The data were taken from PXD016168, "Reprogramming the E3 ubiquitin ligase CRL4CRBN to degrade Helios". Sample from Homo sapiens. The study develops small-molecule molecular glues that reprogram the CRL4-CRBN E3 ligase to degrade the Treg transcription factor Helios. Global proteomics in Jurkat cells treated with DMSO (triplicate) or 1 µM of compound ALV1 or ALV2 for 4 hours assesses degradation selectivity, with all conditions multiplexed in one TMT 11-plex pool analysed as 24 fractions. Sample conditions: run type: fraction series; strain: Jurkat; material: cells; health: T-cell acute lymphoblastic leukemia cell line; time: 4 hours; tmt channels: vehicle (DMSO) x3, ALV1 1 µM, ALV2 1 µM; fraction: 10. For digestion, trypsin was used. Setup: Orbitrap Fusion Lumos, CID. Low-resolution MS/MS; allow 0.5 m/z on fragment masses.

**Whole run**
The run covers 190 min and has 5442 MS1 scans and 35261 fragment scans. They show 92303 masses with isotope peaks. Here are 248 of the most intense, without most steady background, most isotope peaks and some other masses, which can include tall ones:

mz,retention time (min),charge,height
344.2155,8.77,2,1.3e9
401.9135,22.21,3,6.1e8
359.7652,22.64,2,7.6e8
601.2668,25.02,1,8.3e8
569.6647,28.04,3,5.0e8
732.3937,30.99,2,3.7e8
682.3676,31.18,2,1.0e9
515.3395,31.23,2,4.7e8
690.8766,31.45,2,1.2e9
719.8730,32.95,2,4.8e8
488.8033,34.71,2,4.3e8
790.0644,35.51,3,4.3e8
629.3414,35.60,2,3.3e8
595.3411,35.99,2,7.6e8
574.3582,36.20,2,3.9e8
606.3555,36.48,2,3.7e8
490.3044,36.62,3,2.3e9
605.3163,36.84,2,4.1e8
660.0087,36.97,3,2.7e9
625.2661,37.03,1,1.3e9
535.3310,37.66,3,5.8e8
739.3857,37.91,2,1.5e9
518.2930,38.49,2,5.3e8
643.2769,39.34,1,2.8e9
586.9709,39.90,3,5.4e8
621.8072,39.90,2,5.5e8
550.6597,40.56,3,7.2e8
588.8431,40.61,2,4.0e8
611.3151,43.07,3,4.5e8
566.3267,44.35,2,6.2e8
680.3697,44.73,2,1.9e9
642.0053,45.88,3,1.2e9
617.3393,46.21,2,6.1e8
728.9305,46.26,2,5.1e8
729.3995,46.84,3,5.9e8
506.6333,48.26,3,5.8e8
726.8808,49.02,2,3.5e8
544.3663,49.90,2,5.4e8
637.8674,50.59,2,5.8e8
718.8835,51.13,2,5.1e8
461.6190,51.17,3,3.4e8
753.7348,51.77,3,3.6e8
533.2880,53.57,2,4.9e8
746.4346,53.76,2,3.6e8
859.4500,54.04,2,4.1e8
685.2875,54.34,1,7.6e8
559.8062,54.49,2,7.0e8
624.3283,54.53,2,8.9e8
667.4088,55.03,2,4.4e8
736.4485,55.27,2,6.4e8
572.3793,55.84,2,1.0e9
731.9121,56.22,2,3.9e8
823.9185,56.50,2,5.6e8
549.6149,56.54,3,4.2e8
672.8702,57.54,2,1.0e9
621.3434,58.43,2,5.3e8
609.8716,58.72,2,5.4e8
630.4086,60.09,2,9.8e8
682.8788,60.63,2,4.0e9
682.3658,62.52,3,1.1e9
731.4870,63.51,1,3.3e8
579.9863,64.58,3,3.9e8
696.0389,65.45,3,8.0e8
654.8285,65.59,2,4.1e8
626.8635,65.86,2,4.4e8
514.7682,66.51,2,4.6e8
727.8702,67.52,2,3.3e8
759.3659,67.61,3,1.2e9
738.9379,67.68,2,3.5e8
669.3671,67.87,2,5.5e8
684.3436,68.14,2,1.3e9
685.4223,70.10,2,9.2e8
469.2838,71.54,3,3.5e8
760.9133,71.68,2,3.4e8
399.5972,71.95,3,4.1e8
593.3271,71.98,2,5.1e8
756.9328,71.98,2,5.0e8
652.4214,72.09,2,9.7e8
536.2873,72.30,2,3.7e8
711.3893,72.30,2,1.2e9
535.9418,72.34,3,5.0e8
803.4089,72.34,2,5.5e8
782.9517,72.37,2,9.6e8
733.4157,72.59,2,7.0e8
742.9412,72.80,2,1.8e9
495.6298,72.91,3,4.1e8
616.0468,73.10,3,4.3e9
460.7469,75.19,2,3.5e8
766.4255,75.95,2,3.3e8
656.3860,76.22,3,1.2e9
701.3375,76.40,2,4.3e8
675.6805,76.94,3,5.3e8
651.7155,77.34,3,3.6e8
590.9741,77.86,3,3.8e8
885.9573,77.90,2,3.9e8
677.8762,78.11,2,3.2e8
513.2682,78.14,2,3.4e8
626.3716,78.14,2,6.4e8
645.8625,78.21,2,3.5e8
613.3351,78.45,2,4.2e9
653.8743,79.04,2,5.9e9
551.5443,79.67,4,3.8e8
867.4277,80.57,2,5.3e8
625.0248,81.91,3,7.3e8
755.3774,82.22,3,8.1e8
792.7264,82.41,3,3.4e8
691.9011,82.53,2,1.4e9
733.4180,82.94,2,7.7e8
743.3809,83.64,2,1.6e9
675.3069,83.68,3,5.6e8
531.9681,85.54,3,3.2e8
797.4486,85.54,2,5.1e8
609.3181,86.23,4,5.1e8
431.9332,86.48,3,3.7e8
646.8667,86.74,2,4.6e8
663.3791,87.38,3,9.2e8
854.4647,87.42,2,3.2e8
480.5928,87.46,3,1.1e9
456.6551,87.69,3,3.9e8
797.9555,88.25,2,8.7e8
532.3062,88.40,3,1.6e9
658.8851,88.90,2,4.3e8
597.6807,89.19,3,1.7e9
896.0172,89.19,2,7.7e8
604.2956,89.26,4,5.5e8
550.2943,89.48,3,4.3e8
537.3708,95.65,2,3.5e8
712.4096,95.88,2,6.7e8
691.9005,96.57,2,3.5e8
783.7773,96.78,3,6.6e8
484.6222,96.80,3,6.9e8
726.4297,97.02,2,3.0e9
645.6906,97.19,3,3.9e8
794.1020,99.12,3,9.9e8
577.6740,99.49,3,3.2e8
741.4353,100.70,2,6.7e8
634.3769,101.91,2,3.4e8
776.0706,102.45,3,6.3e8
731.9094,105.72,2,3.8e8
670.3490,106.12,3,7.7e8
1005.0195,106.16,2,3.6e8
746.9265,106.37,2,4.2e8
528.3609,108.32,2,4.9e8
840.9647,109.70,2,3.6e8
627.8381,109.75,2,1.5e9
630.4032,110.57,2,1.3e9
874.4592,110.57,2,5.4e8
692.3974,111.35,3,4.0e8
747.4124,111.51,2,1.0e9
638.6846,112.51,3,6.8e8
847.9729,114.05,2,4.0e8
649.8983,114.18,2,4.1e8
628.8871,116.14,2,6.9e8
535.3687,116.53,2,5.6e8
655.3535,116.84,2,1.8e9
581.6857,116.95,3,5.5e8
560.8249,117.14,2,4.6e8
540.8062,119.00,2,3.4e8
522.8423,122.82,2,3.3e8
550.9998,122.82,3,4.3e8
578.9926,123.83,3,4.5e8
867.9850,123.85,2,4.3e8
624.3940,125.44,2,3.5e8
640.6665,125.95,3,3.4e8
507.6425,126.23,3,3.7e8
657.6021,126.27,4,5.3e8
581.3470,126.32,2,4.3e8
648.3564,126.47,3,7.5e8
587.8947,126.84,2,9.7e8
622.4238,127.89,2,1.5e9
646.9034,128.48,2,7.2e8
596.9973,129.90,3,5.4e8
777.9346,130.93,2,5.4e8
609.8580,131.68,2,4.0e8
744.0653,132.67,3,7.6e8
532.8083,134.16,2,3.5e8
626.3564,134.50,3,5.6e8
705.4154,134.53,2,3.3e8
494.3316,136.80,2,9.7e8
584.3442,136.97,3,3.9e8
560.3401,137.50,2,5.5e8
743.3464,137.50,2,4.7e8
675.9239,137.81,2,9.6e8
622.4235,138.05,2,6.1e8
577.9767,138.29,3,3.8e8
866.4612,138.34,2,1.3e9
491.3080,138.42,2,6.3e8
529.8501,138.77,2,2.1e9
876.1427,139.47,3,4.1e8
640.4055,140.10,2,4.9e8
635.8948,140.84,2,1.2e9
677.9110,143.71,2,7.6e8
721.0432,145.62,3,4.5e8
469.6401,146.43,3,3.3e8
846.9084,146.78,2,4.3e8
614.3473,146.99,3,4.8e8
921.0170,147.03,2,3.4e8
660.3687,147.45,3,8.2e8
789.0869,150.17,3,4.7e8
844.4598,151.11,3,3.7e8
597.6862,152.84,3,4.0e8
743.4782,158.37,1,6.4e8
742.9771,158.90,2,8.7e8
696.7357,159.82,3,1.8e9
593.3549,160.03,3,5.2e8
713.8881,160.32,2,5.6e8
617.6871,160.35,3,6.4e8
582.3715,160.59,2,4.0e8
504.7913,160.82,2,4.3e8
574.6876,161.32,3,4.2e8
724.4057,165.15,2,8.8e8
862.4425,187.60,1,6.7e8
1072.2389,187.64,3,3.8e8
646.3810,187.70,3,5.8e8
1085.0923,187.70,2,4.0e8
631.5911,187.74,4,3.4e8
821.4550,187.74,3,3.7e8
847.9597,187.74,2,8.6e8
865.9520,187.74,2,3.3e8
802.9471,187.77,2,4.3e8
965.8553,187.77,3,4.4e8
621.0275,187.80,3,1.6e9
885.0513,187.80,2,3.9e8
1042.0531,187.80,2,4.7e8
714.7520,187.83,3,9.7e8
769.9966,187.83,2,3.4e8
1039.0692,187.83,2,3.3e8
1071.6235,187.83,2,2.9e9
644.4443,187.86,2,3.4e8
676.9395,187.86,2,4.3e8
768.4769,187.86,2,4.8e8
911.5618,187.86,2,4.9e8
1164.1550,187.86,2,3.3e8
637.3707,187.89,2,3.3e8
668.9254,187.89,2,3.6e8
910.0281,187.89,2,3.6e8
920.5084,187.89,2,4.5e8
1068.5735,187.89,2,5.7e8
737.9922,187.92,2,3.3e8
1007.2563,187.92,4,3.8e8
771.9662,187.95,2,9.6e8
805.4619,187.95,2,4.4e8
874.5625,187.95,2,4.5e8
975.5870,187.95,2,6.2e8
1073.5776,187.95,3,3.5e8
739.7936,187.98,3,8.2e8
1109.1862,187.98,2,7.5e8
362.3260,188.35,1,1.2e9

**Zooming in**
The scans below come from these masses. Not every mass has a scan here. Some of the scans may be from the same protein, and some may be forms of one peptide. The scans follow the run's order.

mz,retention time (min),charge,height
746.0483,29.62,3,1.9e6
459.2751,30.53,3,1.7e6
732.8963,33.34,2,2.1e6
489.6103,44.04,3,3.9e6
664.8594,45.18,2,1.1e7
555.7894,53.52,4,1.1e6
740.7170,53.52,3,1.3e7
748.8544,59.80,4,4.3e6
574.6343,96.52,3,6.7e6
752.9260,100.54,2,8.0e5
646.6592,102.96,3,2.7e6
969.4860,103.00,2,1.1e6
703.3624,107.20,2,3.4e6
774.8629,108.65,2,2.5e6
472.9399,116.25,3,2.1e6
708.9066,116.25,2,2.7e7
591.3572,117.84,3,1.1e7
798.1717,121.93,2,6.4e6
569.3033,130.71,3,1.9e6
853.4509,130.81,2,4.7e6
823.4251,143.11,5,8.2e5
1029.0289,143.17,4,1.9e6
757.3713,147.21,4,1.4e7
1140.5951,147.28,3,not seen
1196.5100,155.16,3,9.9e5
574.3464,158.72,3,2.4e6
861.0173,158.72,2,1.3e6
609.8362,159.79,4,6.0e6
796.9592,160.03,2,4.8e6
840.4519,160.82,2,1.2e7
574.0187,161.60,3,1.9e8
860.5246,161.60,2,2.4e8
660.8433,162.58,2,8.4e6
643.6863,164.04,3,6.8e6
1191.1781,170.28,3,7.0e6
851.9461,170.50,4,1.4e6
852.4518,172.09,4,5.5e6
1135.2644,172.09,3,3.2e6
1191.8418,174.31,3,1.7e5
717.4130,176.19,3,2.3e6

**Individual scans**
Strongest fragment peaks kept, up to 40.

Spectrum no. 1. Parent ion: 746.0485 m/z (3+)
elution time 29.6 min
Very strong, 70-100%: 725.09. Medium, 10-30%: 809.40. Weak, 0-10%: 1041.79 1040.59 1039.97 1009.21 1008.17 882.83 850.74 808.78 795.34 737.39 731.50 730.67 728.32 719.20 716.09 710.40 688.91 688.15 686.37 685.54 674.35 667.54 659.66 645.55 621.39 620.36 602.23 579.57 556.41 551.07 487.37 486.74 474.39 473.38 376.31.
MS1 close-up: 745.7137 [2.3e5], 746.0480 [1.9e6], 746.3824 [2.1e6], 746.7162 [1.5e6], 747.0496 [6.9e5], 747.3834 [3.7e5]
Peak labels: 473.38 y2 +PK(tmt), 620.36 y3 +M(ox), 659.66 b9(2+), 808.78 b12(2+) +GLE, 882.83 b13(2+) +M(ox), 474.39 y2 iso1, 621.39 y3 iso1
Matches:
* (tmt)-RPVTC(cam)EQGC(cam)GLEM(ox)PK(tmt) - very strong

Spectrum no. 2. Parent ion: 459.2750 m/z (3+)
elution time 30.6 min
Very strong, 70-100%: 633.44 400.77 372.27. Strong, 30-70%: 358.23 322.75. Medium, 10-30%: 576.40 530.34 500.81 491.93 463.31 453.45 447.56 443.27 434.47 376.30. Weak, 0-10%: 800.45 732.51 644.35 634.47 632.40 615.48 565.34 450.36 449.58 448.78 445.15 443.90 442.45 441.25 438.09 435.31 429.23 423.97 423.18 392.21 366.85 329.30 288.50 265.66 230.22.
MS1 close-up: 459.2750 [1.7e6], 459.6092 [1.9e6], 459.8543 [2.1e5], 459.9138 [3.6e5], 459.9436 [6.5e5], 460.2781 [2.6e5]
Peak labels: 376.30 y1 +K(tmt), 463.31 y2 +S, 576.40 y3 +L, 633.44 y4 +G, 732.51 y5 +V, 423.97 y6(2+) +N, 530.34 b2 +(tmt)-YH, 644.35 b3 +N, 322.75 b3(2+), 372.27 b4(2+) +V, 800.45 b5 +G, 400.77 b5(2+), 500.81 b7(2+) +LS, 358.23 y1-18, 491.93 b7-18(2+), 453.45 prec-18(3+), 634.47 y4 iso1
Matches:
* (tmt)-YHNVGLSK(tmt) - very strong

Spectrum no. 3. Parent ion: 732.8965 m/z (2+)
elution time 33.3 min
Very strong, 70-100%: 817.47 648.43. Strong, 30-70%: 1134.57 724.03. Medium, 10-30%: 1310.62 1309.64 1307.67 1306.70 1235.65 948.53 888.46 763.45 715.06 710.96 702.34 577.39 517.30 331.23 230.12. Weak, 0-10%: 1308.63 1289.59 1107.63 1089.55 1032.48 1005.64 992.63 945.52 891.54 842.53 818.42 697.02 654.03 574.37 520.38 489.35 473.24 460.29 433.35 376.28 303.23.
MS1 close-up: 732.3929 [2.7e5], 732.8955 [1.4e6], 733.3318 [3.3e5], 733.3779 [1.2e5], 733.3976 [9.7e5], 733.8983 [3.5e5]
Peak labels: 376.28 y1 +K(tmt), 433.35 y2 +G, 520.38 y3 +S, 577.39 y4 +G, 648.43 y5 +A, 763.45 y6 +D, 891.54 y7 +Q, 948.53 y8 +G, 1134.57 y9 +W, 331.23 b1 +(tmt)-T, 517.30 b2 +W, 574.37 b3 +G, 702.34 b4 +Q, 817.47 b5 +D, 888.46 b6 +A, 945.52 b7 +G, 1032.48 b8 +S, 1089.55 b9 +G, 303.23 a1, 489.35 a2, 724.03 prec-18(2+), 818.42 b5 iso1
Matches:
* (tmt)-TWGQDAGSGK(tmt) - very strong

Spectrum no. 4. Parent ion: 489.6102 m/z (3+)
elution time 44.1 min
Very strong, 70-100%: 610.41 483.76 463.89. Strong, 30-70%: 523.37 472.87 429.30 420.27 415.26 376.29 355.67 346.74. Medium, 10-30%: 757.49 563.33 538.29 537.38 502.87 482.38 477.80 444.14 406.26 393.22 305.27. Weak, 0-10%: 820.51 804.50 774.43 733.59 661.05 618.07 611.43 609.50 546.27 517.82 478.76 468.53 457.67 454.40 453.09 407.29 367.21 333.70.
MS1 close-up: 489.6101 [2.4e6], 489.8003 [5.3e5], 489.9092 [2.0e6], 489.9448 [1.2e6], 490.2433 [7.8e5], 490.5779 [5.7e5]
Peak labels: 376.29 y1 +K(tmt), 523.37 y2 +F, 610.41 y3 +S, 757.49 y4 +F, 367.21 b1 +(tmt)-H, 609.50 b3 +QN, 305.27 b3(2+), 355.67 b4(2+) +T, 429.30 b5(2+) +F, 472.87 b6(2+) +S, 546.27 b7(2+) +F, 477.80 y6-18(2+), 346.74 b4-18(2+), 420.27 b5-18(2+), 463.89 b6-18(2+), 537.38 b7-18(2+), 483.76 prec-18(3+), 611.43 y3 iso1
Matches:
* (tmt)-HQNTFSFK(tmt) - very strong

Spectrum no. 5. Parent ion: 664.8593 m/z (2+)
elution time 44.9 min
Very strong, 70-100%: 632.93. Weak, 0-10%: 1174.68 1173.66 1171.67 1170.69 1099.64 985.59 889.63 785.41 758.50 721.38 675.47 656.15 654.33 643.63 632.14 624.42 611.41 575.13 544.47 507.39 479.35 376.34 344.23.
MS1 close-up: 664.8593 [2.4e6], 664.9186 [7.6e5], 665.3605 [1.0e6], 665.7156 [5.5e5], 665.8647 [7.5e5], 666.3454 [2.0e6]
Peak labels: 376.34 y1 +K(tmt), 544.47 y3 +PA, 785.41 b4, 656.15 prec-18(2+)
Matches:
* (tmt)-NYM(ox)MPAK(tmt) - strong

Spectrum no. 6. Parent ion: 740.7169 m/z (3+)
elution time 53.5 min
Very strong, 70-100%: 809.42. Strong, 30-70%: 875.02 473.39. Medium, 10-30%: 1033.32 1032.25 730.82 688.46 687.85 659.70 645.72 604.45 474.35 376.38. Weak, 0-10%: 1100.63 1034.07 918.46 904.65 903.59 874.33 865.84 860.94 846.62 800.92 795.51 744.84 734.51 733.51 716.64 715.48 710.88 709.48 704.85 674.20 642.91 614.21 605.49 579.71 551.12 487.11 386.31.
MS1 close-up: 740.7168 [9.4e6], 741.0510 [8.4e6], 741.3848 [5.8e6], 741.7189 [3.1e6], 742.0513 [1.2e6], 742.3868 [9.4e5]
Compared with scan 1, the neutral mass is about 15.99 Da lighter. Recurring here: scan 1's b9(2+) and y2. Moved by the same mass: scan 1's y3 to 604.45.
Peak labels: 376.38 y1 +K(tmt), 473.39 y2 +P, 604.45 y3 +M, 733.51 y4 +E, 846.62 y5 +L, 903.59 y6 +G, 386.31 b1 +(tmt)-R, 1100.63 b7, 551.12 b7(2+), 659.70 b9(2+) +GC(cam), 687.85 b10(2+) +G, 715.48 y4-18, 474.35 y2 iso1, 605.49 y3 iso1, 734.51 y4 iso1
Matches:
* (tmt)-RPVTC(cam)EQGC(cam)GLEMPK(tmt) - very strong

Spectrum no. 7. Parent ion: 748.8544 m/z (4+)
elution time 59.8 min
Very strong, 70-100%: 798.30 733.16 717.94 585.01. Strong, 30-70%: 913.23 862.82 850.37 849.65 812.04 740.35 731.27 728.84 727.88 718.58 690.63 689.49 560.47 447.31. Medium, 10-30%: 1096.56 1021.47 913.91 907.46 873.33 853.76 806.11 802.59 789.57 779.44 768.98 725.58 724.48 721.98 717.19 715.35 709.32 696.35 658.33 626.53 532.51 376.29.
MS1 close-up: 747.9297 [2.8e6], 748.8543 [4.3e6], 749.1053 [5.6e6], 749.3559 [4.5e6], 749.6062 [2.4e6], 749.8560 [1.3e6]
Peak labels: 376.29 y1 +K(tmt), 447.31 y2 +A, 560.47 y3 +L, 689.49 y4 +E, 802.59 y5 +I, 717.94 y11(2+), 798.30 y12(2+) +C(cam), 532.51 y12(3+), 862.82 y13(2+) +E, 913.23 y14(2+) +T, 658.33 y15(3+) +M(ox), 696.35 y16(3+) +N, 715.35 y17(3+) +G, 779.44 b4, 850.37 b5 +A, 907.46 b6 +G, 1021.47 b7 +N, 731.27 b17(3+), 768.98 b18(3+) +I, 812.04 b19(3+) +E, 849.65 b20(3+) +L, 873.33 b21(3+) +A
Matches:
* (tmt)-C(cam)QTC(cam)AGNM(ox)TEC(cam)PGHFGHIELAK(tmt) - very strong

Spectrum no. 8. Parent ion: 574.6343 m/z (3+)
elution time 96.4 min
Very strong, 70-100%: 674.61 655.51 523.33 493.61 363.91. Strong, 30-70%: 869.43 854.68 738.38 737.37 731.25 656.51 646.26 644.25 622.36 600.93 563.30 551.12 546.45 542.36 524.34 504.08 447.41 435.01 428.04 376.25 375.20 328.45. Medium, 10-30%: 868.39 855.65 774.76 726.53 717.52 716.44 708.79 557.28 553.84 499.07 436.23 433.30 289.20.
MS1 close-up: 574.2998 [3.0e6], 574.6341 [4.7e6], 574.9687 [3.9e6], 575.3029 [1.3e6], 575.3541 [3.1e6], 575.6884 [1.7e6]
Peak labels: 289.20 y3 +GGR, 436.23 y4 +M(ox), 523.33 y5 +S, 622.36 y6 +V, 737.37 y7 +D, 868.39 y8 +M, 435.01 y8(2+), 499.07 y9(2+) +Q, 542.36 b3 +(tmt)-AQL, 655.51 b4 +L, 726.53 b5 +A, 854.68 b6 +Q, 493.61 b7(2+) +M, 551.12 b8(2+) +D, 644.25 b10(2+) +VS, 717.52 b11(2+) +M(ox), 774.76 b13(2+) +GG
Matches:
* (tmt)-AQLLAQMDVSM(ox)GGR - very strong

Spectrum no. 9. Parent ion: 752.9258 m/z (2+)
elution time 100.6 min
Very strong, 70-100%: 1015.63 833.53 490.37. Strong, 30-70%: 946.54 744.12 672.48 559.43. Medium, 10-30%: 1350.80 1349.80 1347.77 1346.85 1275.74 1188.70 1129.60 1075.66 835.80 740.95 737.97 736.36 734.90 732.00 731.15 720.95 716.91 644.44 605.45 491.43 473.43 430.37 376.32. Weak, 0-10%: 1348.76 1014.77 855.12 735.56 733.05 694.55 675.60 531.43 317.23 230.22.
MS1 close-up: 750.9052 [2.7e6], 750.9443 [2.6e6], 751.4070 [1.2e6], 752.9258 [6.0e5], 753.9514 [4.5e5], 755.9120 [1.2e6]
Peak labels: 376.32 y1 +K(tmt), 490.37 y2 +N, 605.45 y3 +D, 736.36 y4 +M, 833.53 y5 +P, 946.54 y6 +L, 1075.66 y7 +E, 1188.70 y8 +I, 317.23 b1 +(tmt)-S, 430.37 b2 +I, 559.43 b3 +E, 672.48 b4 +L, 1015.63 b7 +PMD, 1129.60 b8 +N, 473.43 y2-17, 531.43 a3, 644.44 a4, 744.12 prec-18(2+), 491.43 y2 iso1
Matches:
* (tmt)-SIELPMDNK(tmt) - very strong

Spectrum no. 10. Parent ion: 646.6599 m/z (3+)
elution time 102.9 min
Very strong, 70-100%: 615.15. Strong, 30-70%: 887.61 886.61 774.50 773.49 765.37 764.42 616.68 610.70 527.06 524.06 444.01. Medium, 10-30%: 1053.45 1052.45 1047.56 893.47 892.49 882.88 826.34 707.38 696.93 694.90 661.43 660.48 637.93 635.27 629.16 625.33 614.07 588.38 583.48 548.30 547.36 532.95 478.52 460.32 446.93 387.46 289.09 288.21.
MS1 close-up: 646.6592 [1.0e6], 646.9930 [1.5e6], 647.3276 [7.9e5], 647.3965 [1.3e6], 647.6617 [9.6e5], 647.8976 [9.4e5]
Peak labels: 288.21 y2 +IR, 460.32 y4 +GD, 547.36 y5 +S, 707.38 y6 +C(cam), 764.42 y7 +G, 892.49 y8 +Q, 446.93 y8(2+), 1052.45 y9 +C(cam), 527.06 y9(2+), 583.48 y10(2+) +L, 660.48 b4, 773.49 b5 +L, 387.46 b5(2+), 886.61 b6 +L, 444.01 b6(2+), 524.06 b7(2+) +C(cam), 616.68 b9(2+) +QG, 826.34 b13(2+), 882.88 b14(2+) +I, 893.47 y8 iso1
Matches:
* (tmt)-TSLELLC(cam)QGC(cam)SGDIR - very strong

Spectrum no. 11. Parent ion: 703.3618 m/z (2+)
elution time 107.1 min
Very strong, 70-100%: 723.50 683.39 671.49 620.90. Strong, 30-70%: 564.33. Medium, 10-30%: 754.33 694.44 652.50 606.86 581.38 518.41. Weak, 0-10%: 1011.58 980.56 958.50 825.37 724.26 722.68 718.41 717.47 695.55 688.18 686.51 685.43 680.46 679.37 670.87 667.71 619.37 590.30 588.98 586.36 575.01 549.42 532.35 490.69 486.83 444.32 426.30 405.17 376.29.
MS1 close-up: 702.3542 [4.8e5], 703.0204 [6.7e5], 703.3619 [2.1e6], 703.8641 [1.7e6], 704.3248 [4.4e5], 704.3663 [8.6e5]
Peak labels: 586.36 y4, 683.39 y5 +P, 754.33 y6 +A, 825.37 y7 +A, 532.35 y9(2+) +TH, 444.32 b2 +(tmt)-LT, 581.38 b3 +H, 652.50 b4 +A, 723.50 b5 +A, 980.56 b7 +PC(cam), 564.33 b8(2+) +M(ox), 620.90 b9(2+) +L, 694.44 prec-18(2+)
Matches:
* (tmt)-LTHAAPC(cam)M(ox)LF - very strong

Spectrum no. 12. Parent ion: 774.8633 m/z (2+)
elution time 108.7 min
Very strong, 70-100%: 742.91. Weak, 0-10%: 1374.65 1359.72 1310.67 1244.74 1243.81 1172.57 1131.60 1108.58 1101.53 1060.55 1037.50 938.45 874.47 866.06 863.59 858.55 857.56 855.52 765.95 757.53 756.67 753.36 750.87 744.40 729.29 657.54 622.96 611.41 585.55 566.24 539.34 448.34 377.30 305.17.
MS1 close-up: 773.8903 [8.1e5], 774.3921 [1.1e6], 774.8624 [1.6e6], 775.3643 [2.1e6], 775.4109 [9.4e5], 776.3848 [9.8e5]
Peak labels: 938.45 y7, 377.30 b1 +(tmt)-F, 448.34 b2 +A, 611.41 b3 +Y, 855.52 b5 +PM(ox), 1374.65 b9, 765.95 prec-18(2+)
Matches:
* (tmt)-FAYPM(ox)PFC(cam)DR - strong

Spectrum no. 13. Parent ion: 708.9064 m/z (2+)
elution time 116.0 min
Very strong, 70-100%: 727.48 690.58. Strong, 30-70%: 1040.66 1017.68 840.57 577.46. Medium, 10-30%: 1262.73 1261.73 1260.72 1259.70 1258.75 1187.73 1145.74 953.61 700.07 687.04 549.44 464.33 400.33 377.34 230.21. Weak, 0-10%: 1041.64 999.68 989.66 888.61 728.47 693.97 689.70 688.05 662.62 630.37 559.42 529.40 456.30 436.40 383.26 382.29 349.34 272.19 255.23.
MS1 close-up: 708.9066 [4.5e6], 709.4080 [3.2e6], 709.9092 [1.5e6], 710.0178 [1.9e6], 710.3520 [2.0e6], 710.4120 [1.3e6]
Peak labels: 272.19 y2 +PR, 400.33 y3 +Q, 529.40 y4 +E, 630.37 y5 +T, 727.48 y6 +P, 840.57 y7 +L, 953.61 y8 +L, 1040.66 y9 +S, 377.34 b1 +(tmt)-F, 464.33 b2 +S, 577.46 b3 +L, 690.58 b4 +L, 888.61 b6 +PT, 1017.68 b7 +E, 1145.74 b8 +Q, 255.23 y2-17, 382.29 y3-18, 559.42 b3-18, 999.68 b7-18, 349.34 a1, 436.40 a2, 549.44 a3, 662.62 a4, 989.66 a7, 700.07 prec-18(2+), 728.47 y6 iso1, 1041.64 y9 iso1
Matches:
* (tmt)-FSLLPTEQPR - very strong

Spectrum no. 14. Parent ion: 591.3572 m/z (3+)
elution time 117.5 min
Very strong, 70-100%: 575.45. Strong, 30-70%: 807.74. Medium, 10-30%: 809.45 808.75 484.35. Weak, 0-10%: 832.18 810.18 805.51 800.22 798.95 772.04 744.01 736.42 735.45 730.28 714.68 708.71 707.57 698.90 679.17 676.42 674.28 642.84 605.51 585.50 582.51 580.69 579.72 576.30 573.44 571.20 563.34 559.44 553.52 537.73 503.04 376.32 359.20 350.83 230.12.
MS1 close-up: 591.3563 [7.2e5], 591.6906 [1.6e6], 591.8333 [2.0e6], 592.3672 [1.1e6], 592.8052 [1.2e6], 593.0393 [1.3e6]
Peak labels: 376.32 y1 +K(tmt), 484.35 y4(2+) +SFK(tmt), 605.51 y6(2+) +LE, 679.17 y7(2+) +F, 707.57 y8(2+) +G, 563.34 b3 +(tmt)-EGF, 676.42 b4 +L, 805.51 b5 +E
Matches:
* (tmt)-EGFLESFK(tmt)K(tmt) - strong

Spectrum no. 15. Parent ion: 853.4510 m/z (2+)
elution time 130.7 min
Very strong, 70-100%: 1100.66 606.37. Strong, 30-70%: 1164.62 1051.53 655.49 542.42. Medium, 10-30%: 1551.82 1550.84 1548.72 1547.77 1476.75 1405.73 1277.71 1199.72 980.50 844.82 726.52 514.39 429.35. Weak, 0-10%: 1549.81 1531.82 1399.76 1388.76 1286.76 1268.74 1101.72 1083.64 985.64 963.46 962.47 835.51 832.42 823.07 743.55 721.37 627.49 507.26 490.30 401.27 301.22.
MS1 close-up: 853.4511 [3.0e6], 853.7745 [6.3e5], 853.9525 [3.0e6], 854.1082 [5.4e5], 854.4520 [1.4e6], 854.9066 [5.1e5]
Against scan 8, the neutral mass is about 15.99 Da lighter. Recurring here: that scan's b3, b4 and b5. Shifted by that mass: scan 8's y5 to 507.26, y6 to 606.37, y7 to 721.37.
Peak labels: 507.26 y5, 606.37 y6 +V, 721.37 y7 +D, 980.50 y9 +QM, 1051.53 y10 +A, 1164.62 y11 +L, 1277.71 y12 +L, 1405.73 y13 +Q, 301.22 b1 +(tmt)-A, 429.35 b2 +Q, 542.42 b3 +L, 655.49 b4 +L, 726.52 b5 +A, 985.64 b7 +QM, 1100.66 b8 +D, 1199.72 b9 +V, 1286.76 b10 +S, 1531.82 b13 +MGG, 490.30 y5-17, 835.51 y8-17, 962.47 y9-18, 1388.76 y13-17, 1083.64 b8-17, 1268.74 b10-18, 1399.76 b11-18, 401.27 a2, 514.39 a3, 627.49 a4, 844.82 prec-18(2+), 1101.72 b8 iso1
Matches:
* (tmt)-AQLLAQMDVSMGGR - very strong

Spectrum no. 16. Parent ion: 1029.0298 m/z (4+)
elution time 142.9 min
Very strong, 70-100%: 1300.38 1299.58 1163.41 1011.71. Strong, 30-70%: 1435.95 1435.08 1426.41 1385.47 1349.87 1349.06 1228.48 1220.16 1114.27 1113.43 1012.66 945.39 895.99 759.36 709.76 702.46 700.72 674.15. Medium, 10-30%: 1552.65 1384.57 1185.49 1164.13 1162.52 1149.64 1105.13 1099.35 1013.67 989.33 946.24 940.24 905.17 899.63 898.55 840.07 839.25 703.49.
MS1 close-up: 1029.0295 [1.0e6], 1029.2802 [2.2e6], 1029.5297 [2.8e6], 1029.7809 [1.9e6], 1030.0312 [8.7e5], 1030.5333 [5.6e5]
Peak labels: 1149.64 y8, 940.24 y13(2+), 1113.43 y16(2+) +C(cam)GE, 1162.52 y17(2+) +V, 1299.58 y19(2+) +C(cam)L, 1349.06 y20(2+) +V, 1384.57 y21(2+) +A, 1435.08 y22(2+) +T, 702.46 b4, 898.55 b6 +PV, 1011.71 b7 +L, 674.15 b10(2+) +PHT, 709.76 b11(2+) +A, 839.25 b13(2+) +VC(cam), 945.39 b15(2+) +LV, 1012.66 b7 iso1
Matches:
* (tmt)-QC(cam)IAPVLPHTAVC(cam)LVC(cam)GEAGK(tmt)EDTVEEEEGK(tmt) - strong

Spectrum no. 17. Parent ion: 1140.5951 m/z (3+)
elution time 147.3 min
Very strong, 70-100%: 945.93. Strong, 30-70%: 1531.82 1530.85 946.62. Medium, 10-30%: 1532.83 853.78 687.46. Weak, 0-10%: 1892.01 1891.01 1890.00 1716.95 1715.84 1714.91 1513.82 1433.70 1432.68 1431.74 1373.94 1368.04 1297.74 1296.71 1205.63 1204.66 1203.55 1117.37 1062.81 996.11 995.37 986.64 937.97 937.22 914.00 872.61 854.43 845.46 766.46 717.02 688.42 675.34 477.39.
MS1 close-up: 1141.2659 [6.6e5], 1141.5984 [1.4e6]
Peak labels: 477.39 y2 +TK(tmt), 687.46 y4 +PI, 872.61 y6 +GQ, 986.64 y7 +N, 1296.71 y9 +M(ox)Y, 853.78 y13(2+), 1890.00 y15 +PS, 945.93 y15(2+), 995.37 y16(2+) +V, 675.34 b4, 845.46 b6 +GL, 1431.74 b12, 1530.85 b13 +V, 1714.91 b15 +PS, 1062.81 b19(2+), 854.43 y6-18, 688.42 y4 iso1, 1432.68 b12 iso1
Matches:
* (tmt)-M(ox)GQLGLGNQTDAVPSPAQIM(ox)YNGQPITK(tmt) - strong

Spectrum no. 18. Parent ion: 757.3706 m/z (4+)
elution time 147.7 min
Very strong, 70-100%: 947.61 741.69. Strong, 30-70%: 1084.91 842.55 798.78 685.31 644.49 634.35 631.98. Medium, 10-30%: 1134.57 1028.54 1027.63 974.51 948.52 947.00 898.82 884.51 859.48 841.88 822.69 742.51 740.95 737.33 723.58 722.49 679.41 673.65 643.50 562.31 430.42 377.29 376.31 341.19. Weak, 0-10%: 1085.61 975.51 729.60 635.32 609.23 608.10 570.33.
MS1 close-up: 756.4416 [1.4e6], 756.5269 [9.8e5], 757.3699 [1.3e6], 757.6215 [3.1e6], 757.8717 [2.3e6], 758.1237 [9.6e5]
Peak labels: 376.31 y1 +K(tmt), 722.49 y3 +C(cam)W, 673.65 y8(2+), 898.82 y12(2+), 947.00 y13(2+) +P, 631.98 y13(3+), 685.31 y14(3+) +C(cam), 634.35 b3 +(tmt)-M(ox)PC(cam), 974.51 b6 +PQD, 1134.57 b7 +C(cam), 822.69 b18(3+), 1085.61 y6-18, 430.42 y4(2+) or b5(2+), 798.78 y10(2+) or y17(3+), 841.88 y11(2+) or b12(2+), 859.48 y4 or b5, 884.51 y19(3+) or b19(3+), 1084.91 y15(2+) or b16(2+), 635.32 b3 iso1, 975.51 b6 iso1
Matches:
* (tmt)-M(ox)PC(cam)PQDC(cam)PISLHELMIHC(cam)WK(tmt) - very strong

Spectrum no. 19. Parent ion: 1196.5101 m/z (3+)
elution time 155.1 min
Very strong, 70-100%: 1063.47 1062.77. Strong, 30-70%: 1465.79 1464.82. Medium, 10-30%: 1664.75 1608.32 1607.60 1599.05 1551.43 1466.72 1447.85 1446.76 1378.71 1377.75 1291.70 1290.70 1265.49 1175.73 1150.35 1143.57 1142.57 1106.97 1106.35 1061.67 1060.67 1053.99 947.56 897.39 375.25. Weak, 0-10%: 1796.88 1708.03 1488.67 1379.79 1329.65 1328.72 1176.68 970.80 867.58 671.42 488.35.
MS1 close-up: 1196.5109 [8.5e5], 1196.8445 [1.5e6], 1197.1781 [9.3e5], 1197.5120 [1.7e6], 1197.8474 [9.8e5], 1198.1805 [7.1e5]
Peak labels: 375.25 y3 +LSR, 488.35 y4 +I, 867.58 y7 +SYE, 1142.57 y9 +DC(cam), 1328.72 y11 +GE, 1488.67 y12 +C(cam), 1062.77 y18(2+), 1106.35 y19(2+) +S, 671.42 b4, 947.56 b6 +FE, 1060.67 b7 +I, 1175.73 b8 +D, 1290.70 b9 +D, 1377.75 b10 +S, 1464.82 b11 +S, 1607.60 b26(2+), 1446.76 b11-18, 1061.67 b7 iso1, 1143.57 y9 iso1, 1176.68 b8 iso1, 1291.70 b9 iso1, 1378.71 b10 iso1, 1447.85 b11-18 iso1, 1465.79 b11 iso1
Matches:
* (tmt)-EALQFEIDDSSPSM(ox)SGC(cam)C(cam)GEDC(cam)SYEILSR - very strong

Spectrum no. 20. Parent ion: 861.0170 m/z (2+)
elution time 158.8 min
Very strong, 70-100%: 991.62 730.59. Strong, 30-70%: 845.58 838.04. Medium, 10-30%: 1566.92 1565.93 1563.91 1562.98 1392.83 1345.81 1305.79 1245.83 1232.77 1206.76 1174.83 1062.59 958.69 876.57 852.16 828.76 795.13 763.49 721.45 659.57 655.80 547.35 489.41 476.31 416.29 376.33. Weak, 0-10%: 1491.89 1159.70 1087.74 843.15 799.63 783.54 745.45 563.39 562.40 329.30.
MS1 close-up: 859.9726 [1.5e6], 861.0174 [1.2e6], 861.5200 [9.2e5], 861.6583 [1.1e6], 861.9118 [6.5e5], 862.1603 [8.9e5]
Peak labels: 376.33 y1 +K(tmt), 489.41 y2 +I, 659.57 y4 +GI, 730.59 y5 +A, 845.58 y6 +N(deam), 958.69 y7 +L, 1087.74 y8 +E, 1174.83 y9 +S, 1245.83 y10 +A, 1392.83 y11 +F, 329.30 b1 +(tmt)-V, 476.31 b2 +F, 547.35 b3 +A, 763.49 b5 +SE, 876.57 b6 +L, 991.62 b7 +N(deam), 1062.59 b8 +A, 1232.77 b10 +GI, 1345.81 b11 +I, 745.45 b5-18, 852.16 prec-18(2+)
Matches:
* (tmt)-VFASELN(deam)AGIIK(tmt) - very strong

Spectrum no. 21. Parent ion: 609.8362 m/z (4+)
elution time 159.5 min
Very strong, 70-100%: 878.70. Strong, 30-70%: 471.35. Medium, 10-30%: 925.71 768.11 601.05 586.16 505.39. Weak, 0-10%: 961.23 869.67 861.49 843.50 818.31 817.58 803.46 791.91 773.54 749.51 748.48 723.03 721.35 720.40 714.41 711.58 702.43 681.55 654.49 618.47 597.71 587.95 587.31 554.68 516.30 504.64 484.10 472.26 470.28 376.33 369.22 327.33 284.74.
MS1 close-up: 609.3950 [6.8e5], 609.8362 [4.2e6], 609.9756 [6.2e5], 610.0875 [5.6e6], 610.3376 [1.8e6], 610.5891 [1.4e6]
Peak labels: 369.22 y3 +GHR, 516.30 y4 +F, 803.46 y7 +TDA, 654.49 y11(2+), 723.03 y12(2+) +H, 773.54 y13(2+) +T, 878.70 y15(2+) +PL, 586.16 y15(3+), 471.35 b2 +(tmt)-LQ, 284.74 b3(2+) +P, 681.55 b4 +L, 711.58 b10(2+), 768.11 b11(2+) +L, 817.58 b12(2+) +V, 925.71 b14(2+) +TD, 961.23 b15(2+) +A, 472.26 b2 iso1
Matches:
* (tmt)-LQPLPLTHYELVTDAFGHR - very strong

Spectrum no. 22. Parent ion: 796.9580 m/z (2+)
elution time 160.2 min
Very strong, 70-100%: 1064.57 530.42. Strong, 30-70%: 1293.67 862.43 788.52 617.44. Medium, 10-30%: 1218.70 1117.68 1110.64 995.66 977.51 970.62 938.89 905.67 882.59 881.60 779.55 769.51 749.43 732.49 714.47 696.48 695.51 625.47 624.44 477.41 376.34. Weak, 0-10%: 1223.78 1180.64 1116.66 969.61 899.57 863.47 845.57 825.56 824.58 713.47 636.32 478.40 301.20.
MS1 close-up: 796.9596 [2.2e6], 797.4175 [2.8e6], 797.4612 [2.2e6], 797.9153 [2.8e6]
Peak labels: 376.34 y1 +K(tmt), 477.41 y2 +T, 624.44 y3 +F, 695.51 y4 +A, 824.58 y5 +E, 881.60 y6 +G, 769.51 b8, 969.61 b10 +EA, 1116.66 b11 +F, 478.40 y2 iso1
Matches:
* TAVVIDLGEAFTK(tmt) - very strong

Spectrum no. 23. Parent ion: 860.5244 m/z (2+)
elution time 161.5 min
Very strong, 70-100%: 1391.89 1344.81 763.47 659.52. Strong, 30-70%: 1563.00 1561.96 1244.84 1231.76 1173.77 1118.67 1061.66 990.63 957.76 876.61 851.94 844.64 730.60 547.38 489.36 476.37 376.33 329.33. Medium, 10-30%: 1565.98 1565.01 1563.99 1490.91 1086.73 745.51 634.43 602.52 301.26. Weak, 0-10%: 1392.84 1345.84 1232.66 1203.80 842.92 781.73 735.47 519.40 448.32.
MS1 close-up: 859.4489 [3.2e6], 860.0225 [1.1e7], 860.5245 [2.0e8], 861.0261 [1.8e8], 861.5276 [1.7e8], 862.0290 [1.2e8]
Against scan 20, this peptide measures about 0.99 Da lighter. The peaks in common include scan 20's b2, b3, b5, b6, y1, y2, y4 and y5.
Peak labels: 376.33 y1 +K(tmt), 489.36 y2 +I, 602.52 y3 +I, 659.52 y4 +G, 730.60 y5 +A, 844.64 y6 +N, 957.76 y7 +L, 1086.73 y8 +E, 1173.77 y9 +S, 1244.84 y10 +A, 1391.89 y11 +F, 329.33 b1 +(tmt)-V, 476.37 b2 +F, 547.38 b3 +A, 634.43 b4 +S, 763.47 b5 +E, 876.61 b6 +L, 990.63 b7 +N, 1061.66 b8 +A, 1118.67 b9 +G, 1231.76 b10 +I, 1344.81 b11 +I, 745.51 b5-18, 301.26 a1, 448.32 a2, 519.40 a3, 735.47 a5, 1203.80 a10, 851.94 prec-18(2+), 1232.66 b10 iso1, 1345.84 b11 iso1, 1392.84 y11 iso1
Matches:
* (tmt)-VFASELNAGIIK(tmt) - very strong

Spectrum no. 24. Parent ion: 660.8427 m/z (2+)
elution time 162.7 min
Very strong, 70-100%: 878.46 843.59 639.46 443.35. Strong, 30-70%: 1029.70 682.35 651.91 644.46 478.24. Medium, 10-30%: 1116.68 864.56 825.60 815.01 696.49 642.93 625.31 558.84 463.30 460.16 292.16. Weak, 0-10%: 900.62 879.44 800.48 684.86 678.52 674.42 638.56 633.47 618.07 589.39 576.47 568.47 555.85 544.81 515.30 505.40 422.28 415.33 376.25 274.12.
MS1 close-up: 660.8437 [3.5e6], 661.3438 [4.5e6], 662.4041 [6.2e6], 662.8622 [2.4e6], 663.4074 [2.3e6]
Peak labels: 292.16 y2 +SW, 478.24 y4 +GE, 625.31 y5 +F, 682.35 y6 +G, 878.46 y8 +PV, 443.35 b2 +(tmt)-NV, 639.46 b4 +PV, 696.49 b5 +G, 843.59 b6 +F, 900.62 b7 +G, 1029.70 b8 +E, 1116.68 b9 +S, 274.12 y2-18, 460.16 y4-18, 678.52 b5-18, 825.60 b6-18, 415.33 a2, 651.91 prec-18(2+), 879.44 y8 iso1
Matches:
* (tmt)-NVPVGFGESW - very strong

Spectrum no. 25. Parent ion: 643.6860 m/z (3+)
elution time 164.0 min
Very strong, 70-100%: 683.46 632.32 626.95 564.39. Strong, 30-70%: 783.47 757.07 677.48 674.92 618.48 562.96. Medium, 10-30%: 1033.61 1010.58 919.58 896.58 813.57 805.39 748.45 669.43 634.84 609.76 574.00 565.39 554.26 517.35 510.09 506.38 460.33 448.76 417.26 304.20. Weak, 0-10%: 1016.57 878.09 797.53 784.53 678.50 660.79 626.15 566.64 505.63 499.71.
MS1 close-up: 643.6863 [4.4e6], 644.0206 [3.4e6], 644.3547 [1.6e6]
Peak labels: 304.20 y2 +ER, 417.26 y3 +I, 564.39 y4 +F, 677.48 y5 +I, 805.39 y6 +Q, 919.58 y7 +N, 460.33 y7(2+), 1033.61 y8 +N, 517.35 y8(2+), 574.00 y9(2+) +L, 506.38 b2 +(tmt)-YL, 669.43 b3 +Y, 783.47 b4 +N, 896.58 b5 +L, 1010.58 b6 +N, 562.96 b7(2+) +N, 626.95 b8(2+) +Q, 683.46 b9(2+) +I, 757.07 b10(2+) +F, 813.57 b11(2+) +I, 878.09 b12(2+) +E, 1016.57 y8-17, 565.39 y4 iso1, 678.50 y5 iso1, 784.53 b4 iso1
Matches:
* (tmt)-YLYNLNNQIFIER - very strong

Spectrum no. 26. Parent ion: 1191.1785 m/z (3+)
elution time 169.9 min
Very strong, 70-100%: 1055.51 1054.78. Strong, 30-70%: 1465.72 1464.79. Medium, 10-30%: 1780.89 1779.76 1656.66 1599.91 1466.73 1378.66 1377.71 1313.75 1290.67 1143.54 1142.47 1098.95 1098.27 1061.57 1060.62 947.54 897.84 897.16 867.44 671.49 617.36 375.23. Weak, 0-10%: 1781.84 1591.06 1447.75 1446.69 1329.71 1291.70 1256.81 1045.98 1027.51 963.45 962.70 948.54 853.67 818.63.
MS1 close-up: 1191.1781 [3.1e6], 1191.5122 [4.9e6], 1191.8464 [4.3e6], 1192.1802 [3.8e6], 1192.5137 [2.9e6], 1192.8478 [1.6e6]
Relative to scan 19, this peptide measures about 15.99 Da lighter. The peaks in common include that scan's b4, b6, b7, b9, b11, y3, y7 and y9. Shifted by that mass, divided by the ion's charge: scan 19's y18(2+) to 1054.78, y19(2+) to 1098.27.
Peak labels: 375.23 y3 +LSR, 617.36 y5 +EI, 867.44 y7 +SY, 1027.51 y8 +C(cam), 1142.47 y9 +D, 853.67 y14(2+), 897.16 y15(2+) +S, 1054.78 y18(2+) +PSM, 1098.27 y19(2+) +S, 1256.81 y22(2+) +DDS, 671.49 b4, 818.63 b5 +F, 947.54 b6 +E, 1060.62 b7 +I, 1290.67 b9 +DD, 1464.79 b11 +SS, 1779.76 b14 +PSM, 1446.69 b11-18, 1447.75 b11-17, 962.70 b16(2+) or y16(2+), 1377.71 b10 or y24(2+), 948.54 b6 iso1, 1143.54 y9 iso1, 1291.70 b9 iso1, 1465.72 b11 iso1
Matches:
* (tmt)-EALQFEIDDSSPSMSGC(cam)C(cam)GEDC(cam)SYEILSR - very strong

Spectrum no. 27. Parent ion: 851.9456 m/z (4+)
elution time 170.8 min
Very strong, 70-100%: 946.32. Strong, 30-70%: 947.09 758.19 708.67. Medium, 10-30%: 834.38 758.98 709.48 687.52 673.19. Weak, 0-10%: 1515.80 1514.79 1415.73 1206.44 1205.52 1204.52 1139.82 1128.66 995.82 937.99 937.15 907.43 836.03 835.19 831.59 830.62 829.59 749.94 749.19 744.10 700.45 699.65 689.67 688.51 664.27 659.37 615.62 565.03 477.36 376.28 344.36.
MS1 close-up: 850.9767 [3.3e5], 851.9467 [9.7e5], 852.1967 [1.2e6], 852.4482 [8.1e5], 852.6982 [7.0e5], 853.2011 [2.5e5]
Against scan 17, this peptide measures about 15.01 Da lighter. Recurring here: scan 17's y2, y4, y15(2+) and y16(2+).
Peak labels: 376.28 y1 +K(tmt), 477.36 y2 +T, 687.52 y4 +PI, 344.36 y4(2+), 946.32 y15(2+), 995.82 y16(2+) +V, 659.37 b4, 829.59 b6 +GL, 1128.66 b9 +GNQ, 673.19 b11(2+) +TD, 1415.73 b12 +A, 708.67 b12(2+), 1514.79 b13 +V, 758.19 b13(2+), 937.15 y15-18(2+), 688.51 y4 iso1, 830.62 b6 iso1
Matches:
* (tmt)-MGQLGLGNQTDAVPSPAQIM(ox)YN(deam)GQPITK(tmt) - moderate

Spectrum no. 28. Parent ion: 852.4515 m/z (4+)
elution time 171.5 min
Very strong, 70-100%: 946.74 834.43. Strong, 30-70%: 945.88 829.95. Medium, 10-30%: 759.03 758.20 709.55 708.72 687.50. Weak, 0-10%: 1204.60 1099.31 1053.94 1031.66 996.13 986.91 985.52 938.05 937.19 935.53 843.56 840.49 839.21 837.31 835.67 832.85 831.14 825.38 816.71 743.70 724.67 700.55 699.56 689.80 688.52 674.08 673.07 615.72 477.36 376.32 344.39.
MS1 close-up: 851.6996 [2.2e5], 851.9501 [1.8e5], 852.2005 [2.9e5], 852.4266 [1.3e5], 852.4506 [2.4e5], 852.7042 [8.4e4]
Peak labels: 376.32 y1 +K(tmt), 477.36 y2 +T, 687.50 y4 +PI, 344.39 y4(2+), 945.88 y15(2+), 673.07 b11(2+), 708.72 b12(2+) +A, 758.20 b13(2+) +V, 688.52 y4 iso1
Matches:
* (tmt)-MGQLGLGNQTDAVPSPAQIM(ox)YNGQPITK(tmt) via the M+3 peak - weak

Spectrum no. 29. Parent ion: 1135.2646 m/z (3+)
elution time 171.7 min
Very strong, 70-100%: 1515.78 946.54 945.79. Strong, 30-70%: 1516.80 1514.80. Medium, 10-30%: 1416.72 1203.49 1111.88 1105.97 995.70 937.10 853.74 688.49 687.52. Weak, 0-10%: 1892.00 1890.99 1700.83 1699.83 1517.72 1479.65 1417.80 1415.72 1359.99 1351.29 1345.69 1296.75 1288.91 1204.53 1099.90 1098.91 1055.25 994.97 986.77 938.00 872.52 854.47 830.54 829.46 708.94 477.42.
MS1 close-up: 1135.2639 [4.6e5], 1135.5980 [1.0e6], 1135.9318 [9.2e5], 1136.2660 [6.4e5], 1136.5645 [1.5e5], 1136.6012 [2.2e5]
Relative to scan 17, this peptide measures about 15.99 Da lighter. Recurring here: that scan's y2, y4, y6, y9, y13(2+), y15(2+) and y16(2+). Shifted by that mass: scan 17's b6 to 829.46, b12 to 1415.72.
Peak labels: 477.42 y2 +TK(tmt), 687.52 y4 +PI, 872.52 y6 +GQ, 1296.75 y9 +M(ox)YN, 853.74 y13(2+), 945.79 y15(2+) +PS, 994.97 y16(2+) +V, 829.46 b6, 1415.72 b12, 854.47 y6-18, 1514.80 b13 or b27(2+), 688.49 y4 iso1
Matches:
* (tmt)-MGQLGLGNQTDAVPSPAQIM(ox)YNGQPITK(tmt) - strong

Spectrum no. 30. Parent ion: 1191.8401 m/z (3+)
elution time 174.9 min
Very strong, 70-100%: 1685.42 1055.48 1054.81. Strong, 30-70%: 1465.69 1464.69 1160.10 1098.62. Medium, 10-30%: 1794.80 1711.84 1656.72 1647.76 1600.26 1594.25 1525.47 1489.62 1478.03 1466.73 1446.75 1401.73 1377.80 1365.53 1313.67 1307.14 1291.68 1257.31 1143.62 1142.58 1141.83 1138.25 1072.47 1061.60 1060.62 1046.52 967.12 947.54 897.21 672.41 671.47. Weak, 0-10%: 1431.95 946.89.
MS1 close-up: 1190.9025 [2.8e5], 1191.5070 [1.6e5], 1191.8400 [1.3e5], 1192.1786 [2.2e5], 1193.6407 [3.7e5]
Peak labels: 1142.58 y9, 897.21 y15(2+), 1054.81 y18(2+) +PSM, 1141.83 y20(2+) +SS, 671.47 b4, 947.54 b6 +FE, 1060.62 b7 +I, 1464.69 b11, 1478.03 b24(2+), 1446.75 b11-18, 1377.80 b10 or y24(2+), 1061.60 b7 iso1, 1465.69 b11 iso1
Matches:
* (tmt)-EALQFEIDDSSPSMSGC(cam)C(cam)GEDC(cam)SYEILSR via the M+2 peak - moderate
* (tmt)-EALQ(deam)FEIDDSSPSMSGC(cam)C(cam)GEDC(cam)SYEILSR via the M+1 peak - very weak
A deamidated peptide is hard to tell from a heavier isotope of the unmodified one.

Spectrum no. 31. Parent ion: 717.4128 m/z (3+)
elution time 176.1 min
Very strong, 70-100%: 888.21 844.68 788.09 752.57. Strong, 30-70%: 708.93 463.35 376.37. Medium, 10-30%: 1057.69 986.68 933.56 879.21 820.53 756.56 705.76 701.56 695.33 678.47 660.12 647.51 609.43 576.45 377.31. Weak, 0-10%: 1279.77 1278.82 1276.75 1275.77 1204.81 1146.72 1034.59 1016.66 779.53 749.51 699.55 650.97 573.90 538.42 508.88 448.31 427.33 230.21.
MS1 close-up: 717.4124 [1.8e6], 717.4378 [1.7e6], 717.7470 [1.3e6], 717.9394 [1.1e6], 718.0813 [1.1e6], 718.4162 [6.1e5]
Peak labels: 376.37 y1 +K(tmt), 463.35 y2 +S, 576.45 y3 +I, 647.51 y4 +A, 933.56 y7 +TNA, 230.21 b2(2+) +(tmt)-ND, 1146.72 b8, 573.90 b8(2+), 609.43 b9(2+) +A, 660.12 b10(2+) +T, 752.57 b12(2+) +NA, 788.09 b13(2+) +A, 844.68 b14(2+) +I, 888.21 b15(2+) +S, 701.56 y5-17, 986.68 y8-18, 699.55 y12-18(2+), 650.97 b10-18(2+), 879.21 b15-18(2+), 820.53 a5, 1057.69 y9-18 or b7-18, 377.31 y1 iso1
Matches:
* (tmt)-NDYLLNLAATNAAISK(tmt) - strong

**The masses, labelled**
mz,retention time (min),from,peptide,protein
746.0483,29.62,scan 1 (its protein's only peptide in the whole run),(tmt)-RPVTC(cam)EQGC(cam)GLEM(ox)PK(tmt),RNF41 (rests on one peptide)
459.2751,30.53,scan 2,(tmt)-YHNVGLSK(tmt),HNRNPD
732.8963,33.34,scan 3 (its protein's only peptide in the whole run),(tmt)-TWGQDAGSGK(tmt),JADE2 (rests on one peptide)
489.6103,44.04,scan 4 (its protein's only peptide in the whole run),(tmt)-HQNTFSFK(tmt),C9orf85 (rests on one peptide)
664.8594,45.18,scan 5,(tmt)-NYM(ox)MPAK(tmt),LARS1
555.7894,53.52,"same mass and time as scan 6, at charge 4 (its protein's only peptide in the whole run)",(tmt)-RPVTC(cam)EQGC(cam)GLEMPK(tmt),RNF41 (rests on one peptide)
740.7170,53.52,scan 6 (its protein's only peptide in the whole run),(tmt)-RPVTC(cam)EQGC(cam)GLEMPK(tmt),RNF41 (rests on one peptide)
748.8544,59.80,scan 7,(tmt)-C(cam)QTC(cam)AGNM(ox)TEC(cam)PGHFGHIELAK(tmt),POLR2A
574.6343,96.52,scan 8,(tmt)-AQLLAQMDVSM(ox)GGR,YME1L1
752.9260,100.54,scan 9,(tmt)-SIELPMDNK(tmt),HNRNPD
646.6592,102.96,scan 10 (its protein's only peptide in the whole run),(tmt)-TSLELLC(cam)QGC(cam)SGDIR,RAD17 (rests on one peptide)
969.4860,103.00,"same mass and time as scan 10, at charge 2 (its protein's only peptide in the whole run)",(tmt)-TSLELLC(cam)QGC(cam)SGDIR,RAD17 (rests on one peptide)
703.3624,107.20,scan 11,(tmt)-LTHAAPC(cam)M(ox)LF,GLRX3
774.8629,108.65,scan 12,(tmt)-FAYPM(ox)PFC(cam)DR,CAPN7
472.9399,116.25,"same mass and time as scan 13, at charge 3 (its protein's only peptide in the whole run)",(tmt)-FSLLPTEQPR,ACD (rests on one peptide)
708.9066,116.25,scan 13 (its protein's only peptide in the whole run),(tmt)-FSLLPTEQPR,ACD (rests on one peptide)
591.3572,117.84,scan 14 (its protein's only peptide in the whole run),(tmt)-EGFLESFK(tmt)K(tmt),OXA1L (rests on one peptide)
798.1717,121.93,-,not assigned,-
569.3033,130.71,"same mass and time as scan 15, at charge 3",(tmt)-AQLLAQMDVSMGGR,YME1L1
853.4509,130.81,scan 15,(tmt)-AQLLAQMDVSMGGR,YME1L1
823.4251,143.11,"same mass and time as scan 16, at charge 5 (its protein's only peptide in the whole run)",(tmt)-QC(cam)IAPVLPHTAVC(cam)LVC(cam)GEAGK(tmt)EDTVEEEEGK(tmt),KDM2B (rests on one peptide)
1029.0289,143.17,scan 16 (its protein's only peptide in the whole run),(tmt)-QC(cam)IAPVLPHTAVC(cam)LVC(cam)GEAGK(tmt)EDTVEEEEGK(tmt),KDM2B (rests on one peptide)
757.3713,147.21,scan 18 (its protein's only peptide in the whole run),(tmt)-M(ox)PC(cam)PQDC(cam)PISLHELMIHC(cam)WK(tmt),FYN (rests on one peptide)
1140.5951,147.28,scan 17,(tmt)-M(ox)GQLGLGNQTDAVPSPAQIM(ox)YNGQPITK(tmt),RCC2
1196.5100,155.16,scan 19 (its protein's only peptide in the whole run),(tmt)-EALQFEIDDSSPSM(ox)SGC(cam)C(cam)GEDC(cam)SYEILSR,NAA40 (rests on one peptide)
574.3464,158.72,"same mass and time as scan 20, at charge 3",(tmt)-VFASELN(deam)AGIIK(tmt),LARS1
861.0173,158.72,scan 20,(tmt)-VFASELN(deam)AGIIK(tmt),LARS1
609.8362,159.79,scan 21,(tmt)-LQPLPLTHYELVTDAFGHR,RBM15
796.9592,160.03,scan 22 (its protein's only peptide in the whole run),TAVVIDLGEAFTK(tmt),ACTR10 (rests on one peptide)
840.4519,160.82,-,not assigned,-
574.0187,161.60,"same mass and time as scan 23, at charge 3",(tmt)-VFASELNAGIIK(tmt),LARS1
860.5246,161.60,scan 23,(tmt)-VFASELNAGIIK(tmt),LARS1
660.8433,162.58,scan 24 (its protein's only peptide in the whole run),(tmt)-NVPVGFGESW,UNG (rests on one peptide)
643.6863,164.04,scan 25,(tmt)-YLYNLNNQIFIER,WASHC4
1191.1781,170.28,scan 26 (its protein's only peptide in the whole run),(tmt)-EALQFEIDDSSPSMSGC(cam)C(cam)GEDC(cam)SYEILSR,NAA40 (rests on one peptide)
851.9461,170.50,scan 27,(tmt)-MGQLGLGNQTDAVPSPAQIM(ox)YN(deam)GQPITK(tmt) (uncertain),"RCC2, if the peptide is right"
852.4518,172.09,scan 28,(tmt)-MGQLGLGNQTDAVPSPAQIM(ox)YNGQPITK(tmt) via the M+3 peak (only a guess),"RCC2, if the peptide is right"
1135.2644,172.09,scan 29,(tmt)-MGQLGLGNQTDAVPSPAQIM(ox)YNGQPITK(tmt),RCC2
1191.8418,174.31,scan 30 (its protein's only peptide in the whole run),(tmt)-EALQFEIDDSSPSMSGC(cam)C(cam)GEDC(cam)SYEILSR via the M+2 peak (uncertain),NAA40 (rests on one peptide)
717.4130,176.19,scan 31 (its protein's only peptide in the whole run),(tmt)-NDYLLNLAATNAAISK(tmt),SRGAP3 (rests on one peptide)

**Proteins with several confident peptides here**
- Scans 2 and 9: 2 peptides of Heterogeneous nuclear ribonucleoprotein D0 (HNRNPD, Q14103). These scans cover residues 210-218 and 244-251 of its 355 residues.
- Scans 5, 20 and 23: 2 peptides of Leucine--tRNA ligase, cytoplasmic (LARS1, Q9P2J5). These scans cover residues 796-807 and 915-921 of its 1176 residues.